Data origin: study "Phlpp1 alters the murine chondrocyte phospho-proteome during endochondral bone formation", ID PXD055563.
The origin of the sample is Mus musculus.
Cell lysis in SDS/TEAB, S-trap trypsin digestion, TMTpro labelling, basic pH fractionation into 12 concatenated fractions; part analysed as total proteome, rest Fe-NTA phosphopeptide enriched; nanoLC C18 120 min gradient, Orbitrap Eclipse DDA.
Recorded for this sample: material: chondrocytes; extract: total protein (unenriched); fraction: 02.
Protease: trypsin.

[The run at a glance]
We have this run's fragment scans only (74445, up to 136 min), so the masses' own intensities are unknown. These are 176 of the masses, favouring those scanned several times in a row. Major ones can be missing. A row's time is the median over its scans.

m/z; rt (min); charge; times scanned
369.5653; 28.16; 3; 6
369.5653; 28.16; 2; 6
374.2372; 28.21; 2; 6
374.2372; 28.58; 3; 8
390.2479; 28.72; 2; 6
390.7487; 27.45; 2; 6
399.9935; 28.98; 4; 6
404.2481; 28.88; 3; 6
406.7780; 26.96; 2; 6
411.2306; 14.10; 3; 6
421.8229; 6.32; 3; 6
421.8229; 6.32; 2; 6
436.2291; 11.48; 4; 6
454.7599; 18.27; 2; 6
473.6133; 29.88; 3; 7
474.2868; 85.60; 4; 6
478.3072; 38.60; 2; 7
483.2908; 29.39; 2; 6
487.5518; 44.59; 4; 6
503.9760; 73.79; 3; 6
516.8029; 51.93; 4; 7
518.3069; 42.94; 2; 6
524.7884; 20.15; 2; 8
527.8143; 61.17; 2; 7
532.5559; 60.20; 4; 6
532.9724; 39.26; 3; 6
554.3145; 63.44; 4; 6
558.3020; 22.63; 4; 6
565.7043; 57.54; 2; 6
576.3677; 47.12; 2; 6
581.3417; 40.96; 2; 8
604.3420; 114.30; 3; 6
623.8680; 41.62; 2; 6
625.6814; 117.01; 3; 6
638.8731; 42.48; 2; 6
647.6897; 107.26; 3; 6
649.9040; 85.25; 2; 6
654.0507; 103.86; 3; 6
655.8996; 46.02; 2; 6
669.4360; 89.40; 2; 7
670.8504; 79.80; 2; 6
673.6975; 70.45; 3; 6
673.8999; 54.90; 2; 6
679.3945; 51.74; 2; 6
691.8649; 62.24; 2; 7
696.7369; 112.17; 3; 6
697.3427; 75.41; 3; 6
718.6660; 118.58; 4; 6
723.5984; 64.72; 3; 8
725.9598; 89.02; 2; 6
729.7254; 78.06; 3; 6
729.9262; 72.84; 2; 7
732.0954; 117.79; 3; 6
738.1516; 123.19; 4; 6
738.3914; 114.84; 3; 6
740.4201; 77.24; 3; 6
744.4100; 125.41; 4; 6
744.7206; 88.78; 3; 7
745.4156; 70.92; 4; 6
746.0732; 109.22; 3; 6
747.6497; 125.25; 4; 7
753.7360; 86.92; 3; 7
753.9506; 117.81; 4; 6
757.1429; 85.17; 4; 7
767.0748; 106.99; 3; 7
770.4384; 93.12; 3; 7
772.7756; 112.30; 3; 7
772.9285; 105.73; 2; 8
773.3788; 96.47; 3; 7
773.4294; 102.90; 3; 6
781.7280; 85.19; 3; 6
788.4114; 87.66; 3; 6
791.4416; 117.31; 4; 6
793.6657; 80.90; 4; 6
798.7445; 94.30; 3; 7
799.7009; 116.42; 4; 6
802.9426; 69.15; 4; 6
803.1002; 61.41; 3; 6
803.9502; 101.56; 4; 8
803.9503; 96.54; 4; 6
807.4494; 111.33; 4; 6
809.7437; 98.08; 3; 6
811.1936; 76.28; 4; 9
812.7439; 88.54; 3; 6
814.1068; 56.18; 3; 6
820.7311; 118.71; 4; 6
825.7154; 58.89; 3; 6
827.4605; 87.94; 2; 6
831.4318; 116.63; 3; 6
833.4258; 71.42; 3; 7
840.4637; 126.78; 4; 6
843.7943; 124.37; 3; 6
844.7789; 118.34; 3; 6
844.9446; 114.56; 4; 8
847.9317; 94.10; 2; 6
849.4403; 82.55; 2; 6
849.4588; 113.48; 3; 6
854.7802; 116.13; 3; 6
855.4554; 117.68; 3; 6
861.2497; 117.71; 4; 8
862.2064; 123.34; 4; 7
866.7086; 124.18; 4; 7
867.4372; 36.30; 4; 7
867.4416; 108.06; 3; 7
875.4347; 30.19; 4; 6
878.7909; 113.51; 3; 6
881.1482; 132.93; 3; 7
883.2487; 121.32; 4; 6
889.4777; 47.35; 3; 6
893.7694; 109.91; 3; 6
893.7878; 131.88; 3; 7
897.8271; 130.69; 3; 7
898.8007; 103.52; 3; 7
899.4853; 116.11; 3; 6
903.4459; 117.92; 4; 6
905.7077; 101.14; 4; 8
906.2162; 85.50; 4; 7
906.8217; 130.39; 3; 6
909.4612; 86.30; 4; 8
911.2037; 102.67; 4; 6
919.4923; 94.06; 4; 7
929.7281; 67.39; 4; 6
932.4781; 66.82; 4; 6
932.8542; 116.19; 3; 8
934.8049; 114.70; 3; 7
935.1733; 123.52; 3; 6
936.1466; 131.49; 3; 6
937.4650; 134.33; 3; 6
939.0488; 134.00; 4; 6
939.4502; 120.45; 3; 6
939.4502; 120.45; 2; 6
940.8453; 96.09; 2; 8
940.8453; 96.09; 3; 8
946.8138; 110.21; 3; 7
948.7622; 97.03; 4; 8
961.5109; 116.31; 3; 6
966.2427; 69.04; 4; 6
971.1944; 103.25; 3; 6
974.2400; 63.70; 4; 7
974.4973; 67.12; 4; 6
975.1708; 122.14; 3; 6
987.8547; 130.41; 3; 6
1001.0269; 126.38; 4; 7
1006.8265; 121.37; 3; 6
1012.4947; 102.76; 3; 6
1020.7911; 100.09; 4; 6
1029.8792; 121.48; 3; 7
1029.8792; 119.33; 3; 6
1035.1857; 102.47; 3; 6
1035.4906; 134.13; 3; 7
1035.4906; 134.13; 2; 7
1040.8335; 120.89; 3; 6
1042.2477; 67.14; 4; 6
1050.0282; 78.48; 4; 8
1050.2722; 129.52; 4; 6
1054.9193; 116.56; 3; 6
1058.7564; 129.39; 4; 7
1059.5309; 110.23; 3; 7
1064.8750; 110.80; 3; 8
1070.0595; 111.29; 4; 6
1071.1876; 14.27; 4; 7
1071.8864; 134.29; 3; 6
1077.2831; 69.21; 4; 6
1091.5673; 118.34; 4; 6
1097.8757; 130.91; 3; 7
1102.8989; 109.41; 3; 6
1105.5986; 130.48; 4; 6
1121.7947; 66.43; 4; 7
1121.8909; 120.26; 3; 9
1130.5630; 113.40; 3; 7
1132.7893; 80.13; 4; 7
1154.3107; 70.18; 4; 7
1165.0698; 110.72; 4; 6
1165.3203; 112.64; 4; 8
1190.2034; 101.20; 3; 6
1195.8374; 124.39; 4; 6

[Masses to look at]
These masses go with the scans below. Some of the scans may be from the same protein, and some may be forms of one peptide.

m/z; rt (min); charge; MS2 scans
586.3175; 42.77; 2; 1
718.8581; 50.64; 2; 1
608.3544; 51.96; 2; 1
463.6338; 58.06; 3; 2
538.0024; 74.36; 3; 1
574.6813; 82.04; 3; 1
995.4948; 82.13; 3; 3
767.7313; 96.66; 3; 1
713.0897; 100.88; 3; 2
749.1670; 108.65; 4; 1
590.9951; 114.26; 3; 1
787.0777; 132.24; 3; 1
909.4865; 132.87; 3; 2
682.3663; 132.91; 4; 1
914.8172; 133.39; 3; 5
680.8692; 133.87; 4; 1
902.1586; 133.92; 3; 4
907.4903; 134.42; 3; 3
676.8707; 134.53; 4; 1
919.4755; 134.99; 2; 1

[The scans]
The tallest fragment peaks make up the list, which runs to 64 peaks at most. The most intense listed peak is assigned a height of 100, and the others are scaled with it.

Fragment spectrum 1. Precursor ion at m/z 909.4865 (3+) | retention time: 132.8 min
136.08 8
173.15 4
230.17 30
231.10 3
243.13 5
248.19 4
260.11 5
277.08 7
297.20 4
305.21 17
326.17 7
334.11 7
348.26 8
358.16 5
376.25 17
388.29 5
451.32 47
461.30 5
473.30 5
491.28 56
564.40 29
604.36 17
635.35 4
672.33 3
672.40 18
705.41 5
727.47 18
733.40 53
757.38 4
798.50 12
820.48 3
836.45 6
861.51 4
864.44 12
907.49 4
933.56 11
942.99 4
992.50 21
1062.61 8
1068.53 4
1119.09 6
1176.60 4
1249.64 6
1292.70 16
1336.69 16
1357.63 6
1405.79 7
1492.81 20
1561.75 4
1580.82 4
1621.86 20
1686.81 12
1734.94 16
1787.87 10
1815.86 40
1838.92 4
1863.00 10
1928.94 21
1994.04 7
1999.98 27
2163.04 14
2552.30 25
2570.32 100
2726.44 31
Plausible peptides:
* [+304.2071]-ADLEMQIESLTEELAYLK[+304.2071] and a sodium ion in place of a proton (+21.982 Da), position not fixed by the fragments (probable, 90%)
Assignments: {"451.32": "y1", "564.40": "y2", "727.47": "y3", "798.50": "y4", "1292.70": "y8", "1405.79": "y9", "1492.81": "y10", "1621.86": "y11", "1734.94": "y12", "1863.00": "y13", "1994.04": "y14", "376.25": "b1", "491.28": "b2", "604.36": "b3", "733.40": "b4", "864.44": "b5", "992.50": "b6", "1686.81": "b12", "1815.86": "b13", "1928.94": "b14", "1999.98": "b15", "2163.04": "b16", "348.26": "a1", "705.41": "a4", "836.45": "a5", "1787.87": "a13", "2726.44": "prec", "243.13": "int LE", "260.11": "int MQ", "358.16": "int DLE", "136.08": "Y immonium", "305.21": "intact tag"}

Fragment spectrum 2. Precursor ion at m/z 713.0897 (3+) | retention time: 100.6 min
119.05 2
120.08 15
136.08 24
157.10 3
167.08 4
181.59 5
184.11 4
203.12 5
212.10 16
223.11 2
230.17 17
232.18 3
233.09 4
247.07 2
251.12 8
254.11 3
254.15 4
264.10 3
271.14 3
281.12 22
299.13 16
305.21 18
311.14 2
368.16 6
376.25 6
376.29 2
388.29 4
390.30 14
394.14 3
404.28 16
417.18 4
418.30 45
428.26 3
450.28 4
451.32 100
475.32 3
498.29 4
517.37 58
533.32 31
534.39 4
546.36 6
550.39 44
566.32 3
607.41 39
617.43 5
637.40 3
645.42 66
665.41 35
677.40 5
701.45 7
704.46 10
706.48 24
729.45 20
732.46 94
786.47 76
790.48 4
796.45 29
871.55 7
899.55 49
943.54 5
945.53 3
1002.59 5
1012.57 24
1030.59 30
Plausible peptides:
* [+304.2071]-VEPVGLMTGSGVVGVK[+304.2071] (secure, 99%)
Assignments: {"451.32": "y1", "550.39": "y2", "607.41": "y3", "706.48": "y4", "404.28": "b1", "533.32": "b2", "729.45": "b4", "786.47": "b5", "899.55": "b6", "1030.59": "b7", "1012.57": "b7-18", "376.29": "a1", "701.45": "a4", "871.55": "a6", "1002.59": "a7", "157.10": "int VG", "233.09": "int MT", "305.21": "intact tag"}

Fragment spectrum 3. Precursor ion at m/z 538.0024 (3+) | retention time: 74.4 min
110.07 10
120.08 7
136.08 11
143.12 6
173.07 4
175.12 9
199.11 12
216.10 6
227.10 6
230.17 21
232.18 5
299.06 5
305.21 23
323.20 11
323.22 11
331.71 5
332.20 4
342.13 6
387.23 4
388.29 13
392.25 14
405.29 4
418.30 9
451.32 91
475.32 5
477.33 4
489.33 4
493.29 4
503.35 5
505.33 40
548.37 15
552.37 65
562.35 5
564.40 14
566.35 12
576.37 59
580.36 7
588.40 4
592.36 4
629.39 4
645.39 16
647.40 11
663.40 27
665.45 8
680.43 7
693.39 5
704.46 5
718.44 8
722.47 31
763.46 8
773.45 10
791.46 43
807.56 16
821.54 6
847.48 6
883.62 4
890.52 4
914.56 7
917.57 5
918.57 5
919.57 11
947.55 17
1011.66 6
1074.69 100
Plausible peptides:
* [+304.2071]-SIASQVGITK[+304.2071] (secure, 99%)
Assignments: {"451.32": "y1", "552.37": "y2", "665.45": "y3", "722.47": "y4", "821.54": "y5", "392.25": "b1", "505.33": "b2", "576.37": "b3", "663.40": "b4", "791.46": "b5", "890.52": "b6", "947.55": "b7", "704.46": "y4-18", "645.39": "b4-18", "773.45": "b5-18", "477.33": "a2", "548.37": "a3", "763.46": "a5", "216.10": "int SQ", "305.21": "intact tag"}

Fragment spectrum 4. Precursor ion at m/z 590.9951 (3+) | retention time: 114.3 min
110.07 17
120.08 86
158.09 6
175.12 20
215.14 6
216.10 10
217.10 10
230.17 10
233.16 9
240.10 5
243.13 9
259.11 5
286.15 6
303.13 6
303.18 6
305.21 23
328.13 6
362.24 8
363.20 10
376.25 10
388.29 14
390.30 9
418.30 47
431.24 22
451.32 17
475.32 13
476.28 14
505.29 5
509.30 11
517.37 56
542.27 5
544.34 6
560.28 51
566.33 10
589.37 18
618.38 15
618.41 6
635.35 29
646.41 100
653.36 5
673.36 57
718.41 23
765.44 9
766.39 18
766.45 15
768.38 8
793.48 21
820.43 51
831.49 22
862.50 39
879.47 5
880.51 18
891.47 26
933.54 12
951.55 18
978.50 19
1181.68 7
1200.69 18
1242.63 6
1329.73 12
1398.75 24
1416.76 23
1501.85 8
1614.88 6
Plausible peptides:
* [+304.2071]-LVEFSAFLEQQR (secure, 99%)
Assignments: {"175.12": "y1", "303.18": "y2", "431.24": "y3", "560.28": "y4", "673.36": "y5", "820.43": "y6", "891.47": "y7", "978.50": "y8", "418.30": "b1", "517.37": "b2", "646.41": "b3", "793.48": "b4", "880.51": "b5", "951.55": "b6", "158.09": "y1-17", "286.15": "y2-17", "542.27": "y4-18", "862.50": "b5-18", "933.54": "b6-18", "390.30": "a1", "618.41": "a3", "215.14": "int LE-28", "243.13": "int LE", "120.08": "F immonium", "305.21": "intact tag"}

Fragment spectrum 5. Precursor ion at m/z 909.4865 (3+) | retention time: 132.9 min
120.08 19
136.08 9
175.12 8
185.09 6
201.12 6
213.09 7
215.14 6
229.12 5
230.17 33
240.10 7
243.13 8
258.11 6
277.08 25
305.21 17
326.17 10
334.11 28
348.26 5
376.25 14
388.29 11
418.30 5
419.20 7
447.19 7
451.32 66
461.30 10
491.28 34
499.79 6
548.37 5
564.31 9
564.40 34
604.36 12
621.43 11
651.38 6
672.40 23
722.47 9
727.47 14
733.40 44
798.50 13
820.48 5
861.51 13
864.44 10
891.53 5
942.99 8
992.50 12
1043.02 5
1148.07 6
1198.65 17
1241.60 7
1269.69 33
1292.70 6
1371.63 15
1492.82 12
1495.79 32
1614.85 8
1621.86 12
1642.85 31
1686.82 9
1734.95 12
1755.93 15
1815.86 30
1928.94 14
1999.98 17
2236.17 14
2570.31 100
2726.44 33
Same precursor as scan 1 and at about the same time. The peaks in common include that scan's y1, y2, y3, y4, y8, y10, y11 and y12.
Plausible peptides:
* [+304.2071]-ADLEMQIESLTEELAYLK[+304.2071] and a sodium ion in place of a proton (+21.982 Da), position not fixed by the fragments (probable, 90%)
Assignments: {"451.32": "y1", "564.40": "y2", "727.47": "y3", "798.50": "y4", "1292.70": "y8", "1492.82": "y10", "1621.86": "y11", "1734.95": "y12", "2236.17": "y16", "376.25": "b1", "491.28": "b2", "604.36": "b3", "733.40": "b4", "864.44": "b5", "992.50": "b6", "1686.82": "b12", "1815.86": "b13", "1928.94": "b14", "1999.98": "b15", "348.26": "a1", "2726.44": "prec", "136.08": "Y immonium", "305.21": "intact tag"}

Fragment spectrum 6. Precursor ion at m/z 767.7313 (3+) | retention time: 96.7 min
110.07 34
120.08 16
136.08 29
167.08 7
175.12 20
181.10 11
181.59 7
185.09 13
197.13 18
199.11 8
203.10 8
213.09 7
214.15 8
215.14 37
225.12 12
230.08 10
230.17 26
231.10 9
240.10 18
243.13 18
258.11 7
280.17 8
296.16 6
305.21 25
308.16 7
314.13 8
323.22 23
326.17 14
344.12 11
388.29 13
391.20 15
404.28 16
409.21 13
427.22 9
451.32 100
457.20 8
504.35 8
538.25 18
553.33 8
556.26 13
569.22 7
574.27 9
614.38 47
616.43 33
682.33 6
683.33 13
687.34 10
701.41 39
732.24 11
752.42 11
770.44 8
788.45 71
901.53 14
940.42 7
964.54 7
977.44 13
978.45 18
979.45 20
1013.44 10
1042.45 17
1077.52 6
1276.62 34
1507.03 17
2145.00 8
Plausible peptides:
* ELTTEIDNNIEQISSYK[+304.2071] (secure, 99%)
Assignments: {"451.32": "y1", "614.38": "y2", "701.41": "y3", "788.45": "y4", "901.53": "y5", "243.13": "b2", "574.27": "b5", "770.44": "y4-18", "225.12": "b2-18", "326.17": "b3-18", "427.22": "b4-18", "556.26": "b5-18", "1013.44": "b9-17", "215.14": "a2", "185.09": "int TT-18", "203.10": "int TT", "213.09": "int TE-18", "230.08": "int DN", "231.10": "int TE", "240.10": "int EQ-18", "258.11": "int EQ", "344.12": "int DNN", "457.20": "int IDNN", "136.08": "Y immonium", "305.21": "intact tag"}

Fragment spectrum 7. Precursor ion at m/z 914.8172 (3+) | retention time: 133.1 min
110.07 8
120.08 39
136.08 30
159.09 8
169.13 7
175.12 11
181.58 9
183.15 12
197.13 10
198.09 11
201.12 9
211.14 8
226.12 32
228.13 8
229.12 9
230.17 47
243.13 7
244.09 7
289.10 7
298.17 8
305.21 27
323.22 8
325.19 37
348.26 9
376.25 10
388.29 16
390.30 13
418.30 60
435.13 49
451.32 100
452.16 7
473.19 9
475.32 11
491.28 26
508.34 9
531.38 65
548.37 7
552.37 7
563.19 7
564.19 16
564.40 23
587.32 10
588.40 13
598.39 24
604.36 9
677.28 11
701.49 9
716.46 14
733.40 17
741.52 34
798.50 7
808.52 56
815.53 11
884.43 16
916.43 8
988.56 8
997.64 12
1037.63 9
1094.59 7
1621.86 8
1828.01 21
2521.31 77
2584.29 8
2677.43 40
Plausible peptides:
* [+304.2071]-ADLEM[+15.9949]QIESLTEELAYLK[+304.2071] and a sodium ion in place of a proton (+21.982 Da), position not fixed by the fragments (uncertain, 40%)
Assignments: {"451.32": "y1", "564.40": "y2", "798.50": "y4", "1621.86": "y11", "376.25": "b1", "491.28": "b2", "604.36": "b3", "733.40": "b4", "587.32": "y7-18(2+)", "348.26": "a1", "136.08": "Y immonium", "305.21": "intact tag"}

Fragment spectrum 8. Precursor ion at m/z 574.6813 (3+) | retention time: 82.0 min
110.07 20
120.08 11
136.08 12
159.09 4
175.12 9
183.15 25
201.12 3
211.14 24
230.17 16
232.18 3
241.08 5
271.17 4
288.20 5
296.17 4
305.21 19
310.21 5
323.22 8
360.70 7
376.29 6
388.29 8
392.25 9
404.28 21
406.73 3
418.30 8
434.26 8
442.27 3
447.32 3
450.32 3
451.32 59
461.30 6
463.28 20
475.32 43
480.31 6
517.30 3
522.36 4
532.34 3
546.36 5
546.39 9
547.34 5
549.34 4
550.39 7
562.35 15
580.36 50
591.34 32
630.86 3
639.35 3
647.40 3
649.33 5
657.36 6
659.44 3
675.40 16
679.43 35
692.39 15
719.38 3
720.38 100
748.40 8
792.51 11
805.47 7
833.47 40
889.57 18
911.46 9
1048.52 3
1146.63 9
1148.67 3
Plausible peptides:
* [+304.2071]-SAQELPLVEK[+304.2071] (secure, 99%)
Assignments: {"451.32": "y1", "580.36": "y2", "679.43": "y3", "792.51": "y4", "889.57": "y5", "392.25": "b1", "463.28": "b2", "591.34": "b3", "720.38": "b4", "833.47": "b5", "562.35": "y2-18", "692.39": "a4", "805.47": "a5", "183.15": "int LP-28", "211.14": "int LP", "310.21": "int PLV", "305.21": "intact tag"}
Likely co-fragmented peptide: [+304.2071]-ELQHYVTMELR/3 at m/z 574.98, with y1 175.12, y2 288.20, b2 547.34, y5 649.33, b3 675.40, y6 748.40, y7 911.46, y8 1048.52

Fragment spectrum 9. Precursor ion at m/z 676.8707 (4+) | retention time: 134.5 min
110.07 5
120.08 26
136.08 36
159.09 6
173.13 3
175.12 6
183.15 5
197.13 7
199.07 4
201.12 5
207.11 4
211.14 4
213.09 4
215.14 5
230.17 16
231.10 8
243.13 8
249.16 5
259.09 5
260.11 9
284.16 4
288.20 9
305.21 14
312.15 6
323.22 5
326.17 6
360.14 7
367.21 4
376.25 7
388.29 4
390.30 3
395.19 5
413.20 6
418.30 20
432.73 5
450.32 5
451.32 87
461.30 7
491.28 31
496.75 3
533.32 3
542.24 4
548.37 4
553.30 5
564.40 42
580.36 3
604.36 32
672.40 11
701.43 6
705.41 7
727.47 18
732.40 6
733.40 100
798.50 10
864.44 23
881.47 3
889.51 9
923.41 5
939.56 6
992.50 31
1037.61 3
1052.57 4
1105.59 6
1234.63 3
Compared with scan 1, this peptide measures about 21.98 Da lighter. The peaks in common include scan 1's b3, b4, b5, b6, y1, y2, y3 and y4.
Plausible peptides:
* [+304.2071]-ADLEMQIESLTEELAYLK[+304.2071] (secure, 99%)
Assignments: {"451.32": "y1", "564.40": "y2", "727.47": "y3", "798.50": "y4", "376.25": "b1", "491.28": "b2", "604.36": "b3", "733.40": "b4", "864.44": "b5", "992.50": "b6", "1105.59": "b7", "1234.63": "b8", "705.41": "a4", "173.13": "int SL-28", "197.13": "int LT-18", "201.12": "int SL", "213.09": "int TE-18", "215.14": "int LT", "231.10": "int TE", "243.13": "int LE", "259.09": "int EE", "260.11": "int MQ", "360.14": "int TEE", "136.08": "Y immonium", "305.21": "intact tag"}

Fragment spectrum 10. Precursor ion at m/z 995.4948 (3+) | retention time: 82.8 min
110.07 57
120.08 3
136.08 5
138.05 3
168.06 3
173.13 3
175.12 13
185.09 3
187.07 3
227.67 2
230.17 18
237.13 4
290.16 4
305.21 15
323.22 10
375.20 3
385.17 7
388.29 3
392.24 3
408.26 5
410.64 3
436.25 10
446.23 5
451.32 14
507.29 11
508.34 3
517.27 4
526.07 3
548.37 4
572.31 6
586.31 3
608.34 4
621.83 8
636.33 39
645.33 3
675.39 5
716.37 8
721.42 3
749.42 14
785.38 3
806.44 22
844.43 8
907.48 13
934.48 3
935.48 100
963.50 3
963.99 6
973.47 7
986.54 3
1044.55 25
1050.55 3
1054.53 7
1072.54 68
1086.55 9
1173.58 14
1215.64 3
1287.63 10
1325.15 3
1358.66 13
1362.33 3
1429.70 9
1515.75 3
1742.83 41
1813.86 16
Plausible peptides:
* [+304.2071]-MAEIGEHVAPSEAANSLEQAQAAAER (secure, 99%)
Assignments: {"175.12": "y1", "375.20": "y3", "446.23": "y4", "517.27": "y5", "645.33": "y6", "716.37": "y7", "844.43": "y8", "973.47": "y9", "1086.55": "y10", "1173.58": "y11", "1287.63": "y12", "1358.66": "y13", "1429.70": "y14", "1742.83": "y17", "1813.86": "y18", "436.25": "b1", "507.29": "b2", "636.33": "b3", "749.42": "b4", "806.44": "b5", "935.48": "b6", "1072.54": "b7", "586.31": "b8(2+)", "621.83": "b9(2+)", "1054.53": "b7-18", "408.26": "a1", "608.34": "a3", "721.42": "a4", "907.48": "a6", "1044.55": "a7", "185.09": "int PS", "187.07": "int GE", "237.13": "int HV", "385.17": "int APSE", "110.07": "H immonium", "305.21": "intact tag"}

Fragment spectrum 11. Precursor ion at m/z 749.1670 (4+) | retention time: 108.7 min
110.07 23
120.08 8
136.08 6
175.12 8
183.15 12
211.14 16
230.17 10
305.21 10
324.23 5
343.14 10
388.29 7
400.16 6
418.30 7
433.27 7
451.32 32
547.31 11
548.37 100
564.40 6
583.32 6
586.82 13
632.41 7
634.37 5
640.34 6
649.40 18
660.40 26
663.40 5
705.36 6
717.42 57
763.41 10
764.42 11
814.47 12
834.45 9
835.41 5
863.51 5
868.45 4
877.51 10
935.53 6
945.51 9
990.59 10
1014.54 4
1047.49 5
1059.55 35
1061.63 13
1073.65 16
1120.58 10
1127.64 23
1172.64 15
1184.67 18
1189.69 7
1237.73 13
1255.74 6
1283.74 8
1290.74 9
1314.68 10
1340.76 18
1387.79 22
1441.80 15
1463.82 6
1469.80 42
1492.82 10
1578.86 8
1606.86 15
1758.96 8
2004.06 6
Plausible peptides:
* [+304.2071]-RPVINAGDGVGEHPTQALLDIFTIR (secure, 99%)
Assignments: {"175.12": "y1", "649.40": "y5", "764.42": "y6", "877.51": "y7", "990.59": "y8", "1061.63": "y9", "1189.69": "y10", "1290.74": "y11", "1387.79": "y12", "1127.64": "b8", "1184.67": "b9", "1283.74": "b10", "1340.76": "b11", "1469.80": "b12", "1606.86": "b13", "2004.06": "b17", "1255.74": "a10", "1441.80": "a12", "1578.86": "a13", "110.07": "H immonium", "120.08": "F immonium", "305.21": "intact tag"}

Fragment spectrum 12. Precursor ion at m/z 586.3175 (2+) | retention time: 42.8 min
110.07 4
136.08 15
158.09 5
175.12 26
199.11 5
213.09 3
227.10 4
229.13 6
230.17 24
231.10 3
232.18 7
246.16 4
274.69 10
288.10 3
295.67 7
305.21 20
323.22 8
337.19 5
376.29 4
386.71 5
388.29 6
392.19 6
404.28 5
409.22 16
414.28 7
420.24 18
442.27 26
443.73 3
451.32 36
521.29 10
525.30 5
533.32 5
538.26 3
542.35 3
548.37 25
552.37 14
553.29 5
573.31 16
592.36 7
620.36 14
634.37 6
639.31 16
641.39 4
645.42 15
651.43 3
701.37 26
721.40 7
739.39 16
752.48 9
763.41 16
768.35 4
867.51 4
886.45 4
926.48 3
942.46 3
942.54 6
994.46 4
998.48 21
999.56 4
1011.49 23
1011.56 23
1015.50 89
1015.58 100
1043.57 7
Plausible peptides:
* [+304.2071]-VETEYAR (secure, 99%)
Assignments: {"175.12": "y1", "246.16": "y2", "409.22": "y3", "538.26": "y4", "639.31": "y5", "768.35": "y6", "404.28": "b1", "533.32": "b2", "634.37": "b3", "763.41": "b4", "926.48": "b5", "158.09": "y1-17", "229.13": "y2-17", "392.19": "y3-17", "376.29": "a1", "136.08": "Y immonium", "305.21": "intact tag"}

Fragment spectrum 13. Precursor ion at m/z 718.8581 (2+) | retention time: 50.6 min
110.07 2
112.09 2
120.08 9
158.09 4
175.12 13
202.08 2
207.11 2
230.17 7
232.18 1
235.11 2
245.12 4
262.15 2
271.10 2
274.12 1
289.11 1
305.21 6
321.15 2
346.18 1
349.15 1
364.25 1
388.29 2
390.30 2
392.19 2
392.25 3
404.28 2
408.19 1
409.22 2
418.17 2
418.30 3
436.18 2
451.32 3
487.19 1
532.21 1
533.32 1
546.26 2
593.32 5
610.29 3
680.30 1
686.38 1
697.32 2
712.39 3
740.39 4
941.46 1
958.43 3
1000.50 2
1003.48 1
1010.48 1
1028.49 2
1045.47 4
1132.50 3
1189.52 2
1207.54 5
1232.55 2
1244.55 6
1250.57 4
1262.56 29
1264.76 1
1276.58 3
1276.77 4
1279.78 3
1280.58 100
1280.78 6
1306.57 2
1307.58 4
Plausible peptides:
* [+304.2071]-SSGGFSGGSFSR (secure, 99%)
Assignments: {"175.12": "y1", "262.15": "y2", "409.22": "y3", "610.29": "y6", "697.32": "y7", "958.43": "y10", "1045.47": "y11", "392.25": "b1", "593.32": "b4", "740.39": "b5", "941.46": "b8", "1028.49": "b9", "158.09": "y1-17", "245.12": "y2-17", "392.19": "y3-17", "680.30": "y7-17", "1010.48": "b9-18", "364.25": "a1", "712.39": "a5", "1000.50": "a9", "202.08": "int SGG", "289.11": "int SGGS", "349.15": "int SGGF", "112.09": "R-17 immonium", "120.08": "F immonium", "305.21": "intact tag"}

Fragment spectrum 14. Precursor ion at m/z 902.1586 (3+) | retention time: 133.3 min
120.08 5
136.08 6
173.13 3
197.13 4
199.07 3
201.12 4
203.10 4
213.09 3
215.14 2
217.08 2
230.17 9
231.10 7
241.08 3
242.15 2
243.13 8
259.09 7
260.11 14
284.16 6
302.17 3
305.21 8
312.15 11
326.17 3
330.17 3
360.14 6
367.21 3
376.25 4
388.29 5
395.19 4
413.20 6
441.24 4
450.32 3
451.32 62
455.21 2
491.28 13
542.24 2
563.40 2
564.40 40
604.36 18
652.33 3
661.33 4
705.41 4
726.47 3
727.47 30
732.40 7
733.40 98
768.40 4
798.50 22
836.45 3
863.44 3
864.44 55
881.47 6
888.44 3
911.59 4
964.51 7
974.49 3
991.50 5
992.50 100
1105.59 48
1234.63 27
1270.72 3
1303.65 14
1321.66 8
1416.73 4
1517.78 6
The same neutral mass as scan 9, at another charge. Shared peaks include scan 9's b5, b6, b7, b8, y1, y2, y3 and y4.
Plausible peptides:
* [+304.2071]-ADLEMQIESLTEELAYLK[+304.2071] (secure, 99%)
Assignments: {"451.32": "y1", "564.40": "y2", "727.47": "y3", "798.50": "y4", "911.59": "y5", "1270.72": "y8", "376.25": "b1", "491.28": "b2", "604.36": "b3", "733.40": "b4", "864.44": "b5", "992.50": "b6", "1105.59": "b7", "1234.63": "b8", "1321.66": "b9", "974.49": "b6-18", "1303.65": "b9-18", "1416.73": "b10-18", "1517.78": "b11-18", "705.41": "a4", "836.45": "a5", "964.51": "a6", "173.13": "int SL-28", "197.13": "int LT-18", "199.07": "int ES-18", "201.12": "int SL", "203.10": "int TE-28", "213.09": "int TE-18", "215.14": "int LT", "217.08": "int ES", "231.10": "int TE", "241.08": "int EE-18", "242.15": "int QI", "243.13": "int LE", "259.09": "int EE", "260.11": "int MQ", "284.16": "int SLT-18", "302.17": "int SLT", "312.15": "int IES-18", "330.17": "int IES", "360.14": "int TEE", "136.08": "Y immonium", "305.21": "intact tag"}

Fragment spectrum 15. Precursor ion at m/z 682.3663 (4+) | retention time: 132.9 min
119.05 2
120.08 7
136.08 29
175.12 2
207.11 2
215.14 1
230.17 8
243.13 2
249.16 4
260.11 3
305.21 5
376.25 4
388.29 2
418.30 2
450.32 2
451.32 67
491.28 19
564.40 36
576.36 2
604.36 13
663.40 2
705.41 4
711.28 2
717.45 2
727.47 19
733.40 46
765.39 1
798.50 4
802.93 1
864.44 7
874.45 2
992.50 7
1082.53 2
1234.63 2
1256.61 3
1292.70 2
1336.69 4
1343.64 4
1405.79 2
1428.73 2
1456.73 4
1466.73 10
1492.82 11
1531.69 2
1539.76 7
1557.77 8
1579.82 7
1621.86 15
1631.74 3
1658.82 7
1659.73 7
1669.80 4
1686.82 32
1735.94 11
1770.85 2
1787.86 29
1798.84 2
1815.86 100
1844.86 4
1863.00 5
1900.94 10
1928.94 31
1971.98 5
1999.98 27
Same neutral mass as scan 1, in a different charge state and at about the same time. A modification may sit on another residue here, which would move the fragments between the two sites. Shared peaks include that scan's b14, b15, y1, y2, y3, y4, y11 and y13.
Plausible peptides:
* [+304.2071]-ADLEMQIESLTEELAYLK[+304.2071] + a sodium ion in place of a proton (+21.982 Da) (site open) (probable, 90%)
Assignments: {"451.32": "y1", "564.40": "y2", "727.47": "y3", "798.50": "y4", "1621.86": "y11", "1863.00": "y13", "376.25": "b1", "491.28": "b2", "604.36": "b3", "733.40": "b4", "864.44": "b5", "992.50": "b6", "1256.61": "b8", "1343.64": "b9", "1456.73": "b10", "1557.77": "b11", "1686.82": "b12", "1815.86": "b13", "1928.94": "b14", "1999.98": "b15", "1539.76": "b11-18", "1798.84": "b13-17", "576.36": "a3", "705.41": "a4", "1428.73": "a10", "1658.82": "a12", "1787.86": "a13", "1900.94": "a14", "1971.98": "a15", "215.14": "int LT", "243.13": "int LE", "260.11": "int MQ", "136.08": "Y immonium", "305.21": "intact tag"}

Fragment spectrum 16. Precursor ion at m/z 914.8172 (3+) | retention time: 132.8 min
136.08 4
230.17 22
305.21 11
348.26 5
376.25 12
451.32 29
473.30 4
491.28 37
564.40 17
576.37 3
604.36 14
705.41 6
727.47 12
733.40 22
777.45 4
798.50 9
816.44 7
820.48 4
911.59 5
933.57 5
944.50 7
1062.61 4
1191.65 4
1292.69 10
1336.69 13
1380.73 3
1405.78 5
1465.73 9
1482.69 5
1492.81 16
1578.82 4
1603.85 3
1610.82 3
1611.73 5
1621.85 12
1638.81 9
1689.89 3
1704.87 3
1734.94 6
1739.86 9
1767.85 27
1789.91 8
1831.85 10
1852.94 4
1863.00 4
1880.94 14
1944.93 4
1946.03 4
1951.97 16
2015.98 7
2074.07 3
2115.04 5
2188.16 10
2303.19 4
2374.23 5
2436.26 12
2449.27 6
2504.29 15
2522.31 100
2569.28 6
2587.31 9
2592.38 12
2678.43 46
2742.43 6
Relative to scan 1, this peptide measures about 15.99 Da heavier. Recurring here: that scan's y3, y4, y8, y9, y10, y11, y12 and y13. Moved by the same mass: that scan's b13 to 1831.85, b14 to 1944.93, b15 to 2015.98.
Plausible peptides:
* [+304.2071]-ADLEM[+15.9949]QIESLTEELAYLK[+304.2071] + a sodium ion in place of a proton (+21.982 Da) (site open) (probable, 90%)
Assignments: {"451.32": "y1", "564.40": "y2", "727.47": "y3", "798.50": "y4", "911.59": "y5", "1062.61": "y6", "1191.65": "y7", "1292.69": "y8", "1405.78": "y9", "1492.81": "y10", "1621.85": "y11", "1734.94": "y12", "1863.00": "y13", "376.25": "b1", "491.28": "b2", "604.36": "b3", "733.40": "b4", "1831.85": "b13", "1944.93": "b14", "2015.98": "b15", "1603.85": "y11-18", "1946.03": "y14-64", "2188.16": "y16-64", "2303.19": "y17-64", "816.44": "b5-64", "944.50": "b6-64", "1767.85": "b13-64", "1880.94": "b14-64", "1951.97": "b15-64", "2115.04": "b16-64", "348.26": "a1", "576.37": "a3", "705.41": "a4", "2742.43": "prec", "136.08": "Y immonium", "305.21": "intact tag"}

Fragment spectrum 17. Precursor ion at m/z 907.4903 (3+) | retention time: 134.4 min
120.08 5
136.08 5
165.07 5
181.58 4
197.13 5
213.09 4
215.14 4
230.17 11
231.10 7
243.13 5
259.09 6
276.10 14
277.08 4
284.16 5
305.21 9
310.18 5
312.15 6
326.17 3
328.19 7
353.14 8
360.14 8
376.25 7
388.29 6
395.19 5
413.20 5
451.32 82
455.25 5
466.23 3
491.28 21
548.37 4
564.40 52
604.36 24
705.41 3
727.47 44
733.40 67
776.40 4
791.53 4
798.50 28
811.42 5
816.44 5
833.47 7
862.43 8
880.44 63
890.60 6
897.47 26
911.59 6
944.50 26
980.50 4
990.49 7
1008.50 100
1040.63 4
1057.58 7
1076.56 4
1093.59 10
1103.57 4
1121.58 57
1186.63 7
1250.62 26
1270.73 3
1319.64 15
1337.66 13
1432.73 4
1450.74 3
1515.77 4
Compared with scan 14, the neutral mass is about 16.00 Da heavier. Recurring here: that scan's b3, b4, y1, y2, y3, y4, y5 and y8. Moved by the same mass: scan 14's b5 to 880.44, b6 to 1008.50, b7 to 1121.58, b8 to 1250.62, b9 to 1337.66.
Plausible peptides:
* [+304.2071]-ADLEM[+15.9949]QIESLTEELAYLK[+304.2071] (secure, 99%)
Assignments: {"451.32": "y1", "564.40": "y2", "727.47": "y3", "798.50": "y4", "911.59": "y5", "1040.63": "y6", "1270.73": "y8", "376.25": "b1", "491.28": "b2", "604.36": "b3", "733.40": "b4", "880.44": "b5", "1008.50": "b6", "1121.58": "b7", "1250.62": "b8", "1337.66": "b9", "1450.74": "b10", "816.44": "b5-64", "862.43": "b5-18", "944.50": "b6-64", "990.49": "b6-18", "1057.58": "b7-64", "1103.57": "b7-18", "1186.63": "b8-64", "1319.64": "b9-18", "1432.73": "b10-18", "705.41": "a4", "980.50": "a6", "1093.59": "a7", "197.13": "int LT-18", "213.09": "int TE-18", "215.14": "int LT", "231.10": "int TE", "243.13": "int LE", "259.09": "int EE", "276.10": "int M[+15.9949]Q", "277.08": "int EM[+15.9949]", "360.14": "int TEE", "136.08": "Y immonium", "305.21": "intact tag"}

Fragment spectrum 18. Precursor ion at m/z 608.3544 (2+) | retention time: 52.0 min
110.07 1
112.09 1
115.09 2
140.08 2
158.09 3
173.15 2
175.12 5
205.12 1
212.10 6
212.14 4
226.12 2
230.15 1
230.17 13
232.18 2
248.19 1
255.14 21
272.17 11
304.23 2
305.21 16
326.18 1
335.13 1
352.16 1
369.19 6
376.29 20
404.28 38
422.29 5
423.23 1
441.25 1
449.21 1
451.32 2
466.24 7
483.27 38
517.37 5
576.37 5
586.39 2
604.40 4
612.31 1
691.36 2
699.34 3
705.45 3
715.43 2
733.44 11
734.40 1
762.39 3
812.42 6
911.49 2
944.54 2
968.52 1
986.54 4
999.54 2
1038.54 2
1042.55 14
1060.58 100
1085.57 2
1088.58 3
Plausible peptides:
* [+304.2071]-VLSEPNPR (secure, 99%)
Assignments: {"175.12": "y1", "272.17": "y2", "483.27": "y4", "612.31": "y5", "699.34": "y6", "812.42": "y7", "404.28": "b1", "517.37": "b2", "604.40": "b3", "733.44": "b4", "944.54": "b6", "158.09": "y1-17", "255.14": "y2-17", "369.19": "y3-17", "466.24": "y4-17", "586.39": "b3-18", "715.43": "b4-18", "376.29": "a1", "705.45": "a4", "212.10": "int PN", "112.09": "R-17 immonium", "305.21": "intact tag"}

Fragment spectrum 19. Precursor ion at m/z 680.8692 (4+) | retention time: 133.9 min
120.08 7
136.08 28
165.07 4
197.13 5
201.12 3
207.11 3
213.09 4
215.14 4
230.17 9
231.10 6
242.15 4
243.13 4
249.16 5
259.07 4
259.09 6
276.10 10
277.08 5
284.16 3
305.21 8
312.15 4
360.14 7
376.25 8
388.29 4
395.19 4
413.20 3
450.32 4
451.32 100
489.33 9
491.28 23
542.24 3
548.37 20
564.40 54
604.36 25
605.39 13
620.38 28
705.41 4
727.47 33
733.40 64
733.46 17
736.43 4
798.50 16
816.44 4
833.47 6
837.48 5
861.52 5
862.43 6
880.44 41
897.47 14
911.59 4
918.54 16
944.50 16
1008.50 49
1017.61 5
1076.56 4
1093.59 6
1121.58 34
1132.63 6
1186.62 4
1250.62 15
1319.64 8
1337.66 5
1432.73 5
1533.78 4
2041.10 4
The same neutral mass as scan 17, in a different charge state. Recurring here: that scan's b7, b8, b9, y1, y2, y3, y4 and y5.
Plausible peptides:
* [+304.2071]-ADLEM[+15.9949]QIESLTEELAYLK[+304.2071] (secure, 99%)
Assignments: {"451.32": "y1", "564.40": "y2", "727.47": "y3", "798.50": "y4", "911.59": "y5", "376.25": "b1", "491.28": "b2", "604.36": "b3", "733.40": "b4", "880.44": "b5", "1008.50": "b6", "1121.58": "b7", "1250.62": "b8", "1337.66": "b9", "816.44": "b5-64", "862.43": "b5-18", "944.50": "b6-64", "1186.62": "b8-64", "1319.64": "b9-18", "1432.73": "b10-18", "1533.78": "b11-18", "705.41": "a4", "1093.59": "a7", "197.13": "int LT-18", "201.12": "int SL", "213.09": "int TE-18", "215.14": "int LT", "231.10": "int TE", "242.15": "int QI", "243.13": "int LE", "259.07": "int EM[+15.9949]-18", "259.09": "int EE", "276.10": "int M[+15.9949]Q", "277.08": "int EM[+15.9949]", "360.14": "int TEE", "136.08": "Y immonium", "305.21": "intact tag"}

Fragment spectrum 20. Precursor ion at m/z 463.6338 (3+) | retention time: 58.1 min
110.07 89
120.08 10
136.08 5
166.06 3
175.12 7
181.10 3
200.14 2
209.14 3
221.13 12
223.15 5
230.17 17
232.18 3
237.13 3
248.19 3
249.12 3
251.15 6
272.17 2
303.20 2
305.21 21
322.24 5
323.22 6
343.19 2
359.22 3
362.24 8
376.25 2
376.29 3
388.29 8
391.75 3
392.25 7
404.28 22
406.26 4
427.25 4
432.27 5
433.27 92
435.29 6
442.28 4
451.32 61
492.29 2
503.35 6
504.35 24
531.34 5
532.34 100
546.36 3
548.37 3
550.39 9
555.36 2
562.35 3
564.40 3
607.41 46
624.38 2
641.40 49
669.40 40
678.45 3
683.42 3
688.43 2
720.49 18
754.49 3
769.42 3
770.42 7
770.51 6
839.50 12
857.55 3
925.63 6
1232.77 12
Plausible peptides:
* [+304.2071]-QVHLGVK[+304.2071] (secure, 99%)
Assignments: {"451.32": "y1", "550.39": "y2", "607.41": "y3", "720.49": "y4", "857.55": "y5", "433.27": "b1", "532.34": "b2", "669.40": "b3", "391.75": "b4(2+)", "839.50": "b5", "504.35": "a2", "641.40": "a3", "209.14": "int VH-28", "223.15": "int HL-28", "237.13": "int VH", "251.15": "int HL", "110.07": "H immonium", "305.21": "intact tag"}

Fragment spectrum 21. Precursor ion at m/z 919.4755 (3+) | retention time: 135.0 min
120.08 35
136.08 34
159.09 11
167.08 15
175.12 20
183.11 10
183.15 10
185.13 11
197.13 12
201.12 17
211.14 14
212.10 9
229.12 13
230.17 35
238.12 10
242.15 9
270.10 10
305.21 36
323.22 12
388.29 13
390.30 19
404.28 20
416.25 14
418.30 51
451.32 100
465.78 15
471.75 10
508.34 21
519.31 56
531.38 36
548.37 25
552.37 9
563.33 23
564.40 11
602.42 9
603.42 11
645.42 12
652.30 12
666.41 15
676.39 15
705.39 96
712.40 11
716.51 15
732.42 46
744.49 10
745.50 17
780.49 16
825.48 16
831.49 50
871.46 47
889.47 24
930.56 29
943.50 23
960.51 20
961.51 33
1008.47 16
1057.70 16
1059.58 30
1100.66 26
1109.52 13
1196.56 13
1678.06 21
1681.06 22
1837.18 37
Plausible peptides:
* [+304.2071]-LAGADVVLGVEMTSTGEVAGFGESR (probable, 90%)
Assignments: {"175.12": "y1", "652.30": "y6", "1008.47": "y10", "1109.52": "y11", "1196.56": "y12", "418.30": "b1", "732.42": "b5", "831.49": "b6", "930.56": "b7", "1100.66": "b9", "390.30": "a1", "120.08": "F immonium", "305.21": "intact tag"}

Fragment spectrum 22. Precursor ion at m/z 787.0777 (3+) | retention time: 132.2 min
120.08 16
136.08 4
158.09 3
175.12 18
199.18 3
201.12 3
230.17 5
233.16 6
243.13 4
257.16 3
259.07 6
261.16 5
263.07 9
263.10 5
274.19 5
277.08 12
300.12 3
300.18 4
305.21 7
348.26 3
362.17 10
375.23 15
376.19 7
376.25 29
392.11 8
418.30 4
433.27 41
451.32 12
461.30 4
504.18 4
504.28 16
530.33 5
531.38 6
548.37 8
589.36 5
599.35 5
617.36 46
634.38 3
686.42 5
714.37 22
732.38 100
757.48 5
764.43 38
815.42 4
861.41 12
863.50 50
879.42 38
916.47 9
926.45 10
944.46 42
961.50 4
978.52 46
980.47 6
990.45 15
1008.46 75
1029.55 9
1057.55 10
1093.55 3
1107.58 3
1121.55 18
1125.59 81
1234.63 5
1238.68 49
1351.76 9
Plausible peptides:
* [+304.2071]-AGPSDM[+15.9949]ELLFDVFLETVR (secure, 99%)
Assignments: {"175.12": "y1", "274.19": "y2", "375.23": "y3", "504.28": "y4", "764.43": "y6", "863.50": "y7", "978.52": "y8", "1125.59": "y9", "1238.68": "y10", "1351.76": "y11", "376.25": "b1", "433.27": "b2", "530.33": "b3", "617.36": "b4", "732.38": "b5", "879.42": "b6", "1008.46": "b7", "1121.55": "b8", "1234.63": "b9", "158.09": "y1-17", "257.16": "y2-17", "300.18": "y5-18(2+)", "961.50": "y8-17", "1107.58": "y9-18", "599.35": "b4-18", "714.37": "b5-18", "815.42": "b6-64", "861.41": "b6-18", "944.46": "b7-64", "990.45": "b7-18", "1057.55": "b8-64", "348.26": "a1", "589.36": "a4", "980.47": "a7", "1093.55": "a8", "201.12": "int TV", "233.16": "int LF-28", "243.13": "int EL", "259.07": "int M[+15.9949]E-18", "261.16": "int LF", "263.07": "int DM[+15.9949]", "263.10": "int FD", "277.08": "int M[+15.9949]E", "300.12": "int PSD", "362.17": "int FDV", "376.19": "int LFD", "392.11": "int DM[+15.9949]E", "120.08": "F immonium", "305.21": "intact tag"}

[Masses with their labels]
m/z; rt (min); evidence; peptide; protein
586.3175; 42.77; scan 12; [+304.2071]-VETEYAR; Tead1 (or a close relative)
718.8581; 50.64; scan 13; [+304.2071]-SSGGFSGGSFSR; KRT10 of Homo sapiens (or a close relative), a contaminant
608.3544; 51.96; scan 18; [+304.2071]-VLSEPNPR; Cad
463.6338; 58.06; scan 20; [+304.2071]-QVHLGVK[+304.2071]; Cpm
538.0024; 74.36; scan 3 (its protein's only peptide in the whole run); [+304.2071]-SIASQVGITK[+304.2071]; Atp7a (rests on one peptide)
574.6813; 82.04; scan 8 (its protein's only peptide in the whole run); [+304.2071]-SAQELPLVEK[+304.2071]; Nfatc1 (rests on one peptide)
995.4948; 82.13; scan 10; [+304.2071]-MAEIGEHVAPSEAANSLEQAQAAAER; Cad
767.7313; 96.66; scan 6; ELTTEIDNNIEQISSYK[+304.2071]; KRT10 of Homo sapiens (or a close relative), a contaminant
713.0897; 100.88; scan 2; [+304.2071]-VEPVGLMTGSGVVGVK[+304.2071]; Cad
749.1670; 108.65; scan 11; [+304.2071]-RPVINAGDGVGEHPTQALLDIFTIR; Cad
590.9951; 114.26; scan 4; [+304.2071]-LVEFSAFLEQQR; Tead1
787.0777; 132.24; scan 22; [+304.2071]-AGPSDM[+15.9949]ELLFDVFLETVR; Cad
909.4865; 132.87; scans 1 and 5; [+304.2071]-ADLEMQIESLTEELAYLK[+304.2071] with a sodium ion in place of a proton (+21.982 Da) (unlocalised); KRT10 of Homo sapiens (or a close relative), a contaminant
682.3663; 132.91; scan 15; [+304.2071]-ADLEMQIESLTEELAYLK[+304.2071] plus a sodium ion in place of a proton (+21.982 Da), site not determined; KRT10 of Homo sapiens (or a close relative), a contaminant
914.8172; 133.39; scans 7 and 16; [+304.2071]-ADLEM[+15.9949]QIESLTEELAYLK[+304.2071], carrying a sodium ion in place of a proton (+21.982 Da) at an undetermined site; KRT10 of Homo sapiens (or a close relative), a contaminant
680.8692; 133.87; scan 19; [+304.2071]-ADLEM[+15.9949]QIESLTEELAYLK[+304.2071]; KRT10 of Homo sapiens (or a close relative), a contaminant
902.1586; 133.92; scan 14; [+304.2071]-ADLEMQIESLTEELAYLK[+304.2071]; KRT10 of Homo sapiens (or a close relative), a contaminant
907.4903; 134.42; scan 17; [+304.2071]-ADLEM[+15.9949]QIESLTEELAYLK[+304.2071]; KRT10 of Homo sapiens (or a close relative), a contaminant
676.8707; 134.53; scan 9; [+304.2071]-ADLEMQIESLTEELAYLK[+304.2071]; KRT10 of Homo sapiens (or a close relative), a contaminant
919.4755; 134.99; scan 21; [+304.2071]-LAGADVVLGVEMTSTGEVAGFGESR; Cad

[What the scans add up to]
- Scans 1, 5, 6, 9, 13, 14, 15, 16, 17 and 19: 3 peptides of Keratin, type I cytoskeletal 10 (KRT10, P13645, Homo sapiens), a common contaminant. These scans cover residues 48-59, 267-284 and 346-362 of its 584 residues. Scan 7 may belong here too.
- Scans 2, 10, 11, 18, 21 and 22: 6 peptides of Multifunctional protein CAD (Cad, B2RQC6). These scans cover residues 239-246, 341-358, 522-547, 1247-1262, 1271-1295 and 2040-2064 of its 2225 residues.
- Scans 4 and 12: 2 peptides of Transcriptional enhancer factor TEF-1 (Tead1, P30051). These scans cover residues 218-229 and 337-343 of its 426 residues. 1 of the peptides could also come from a close relative.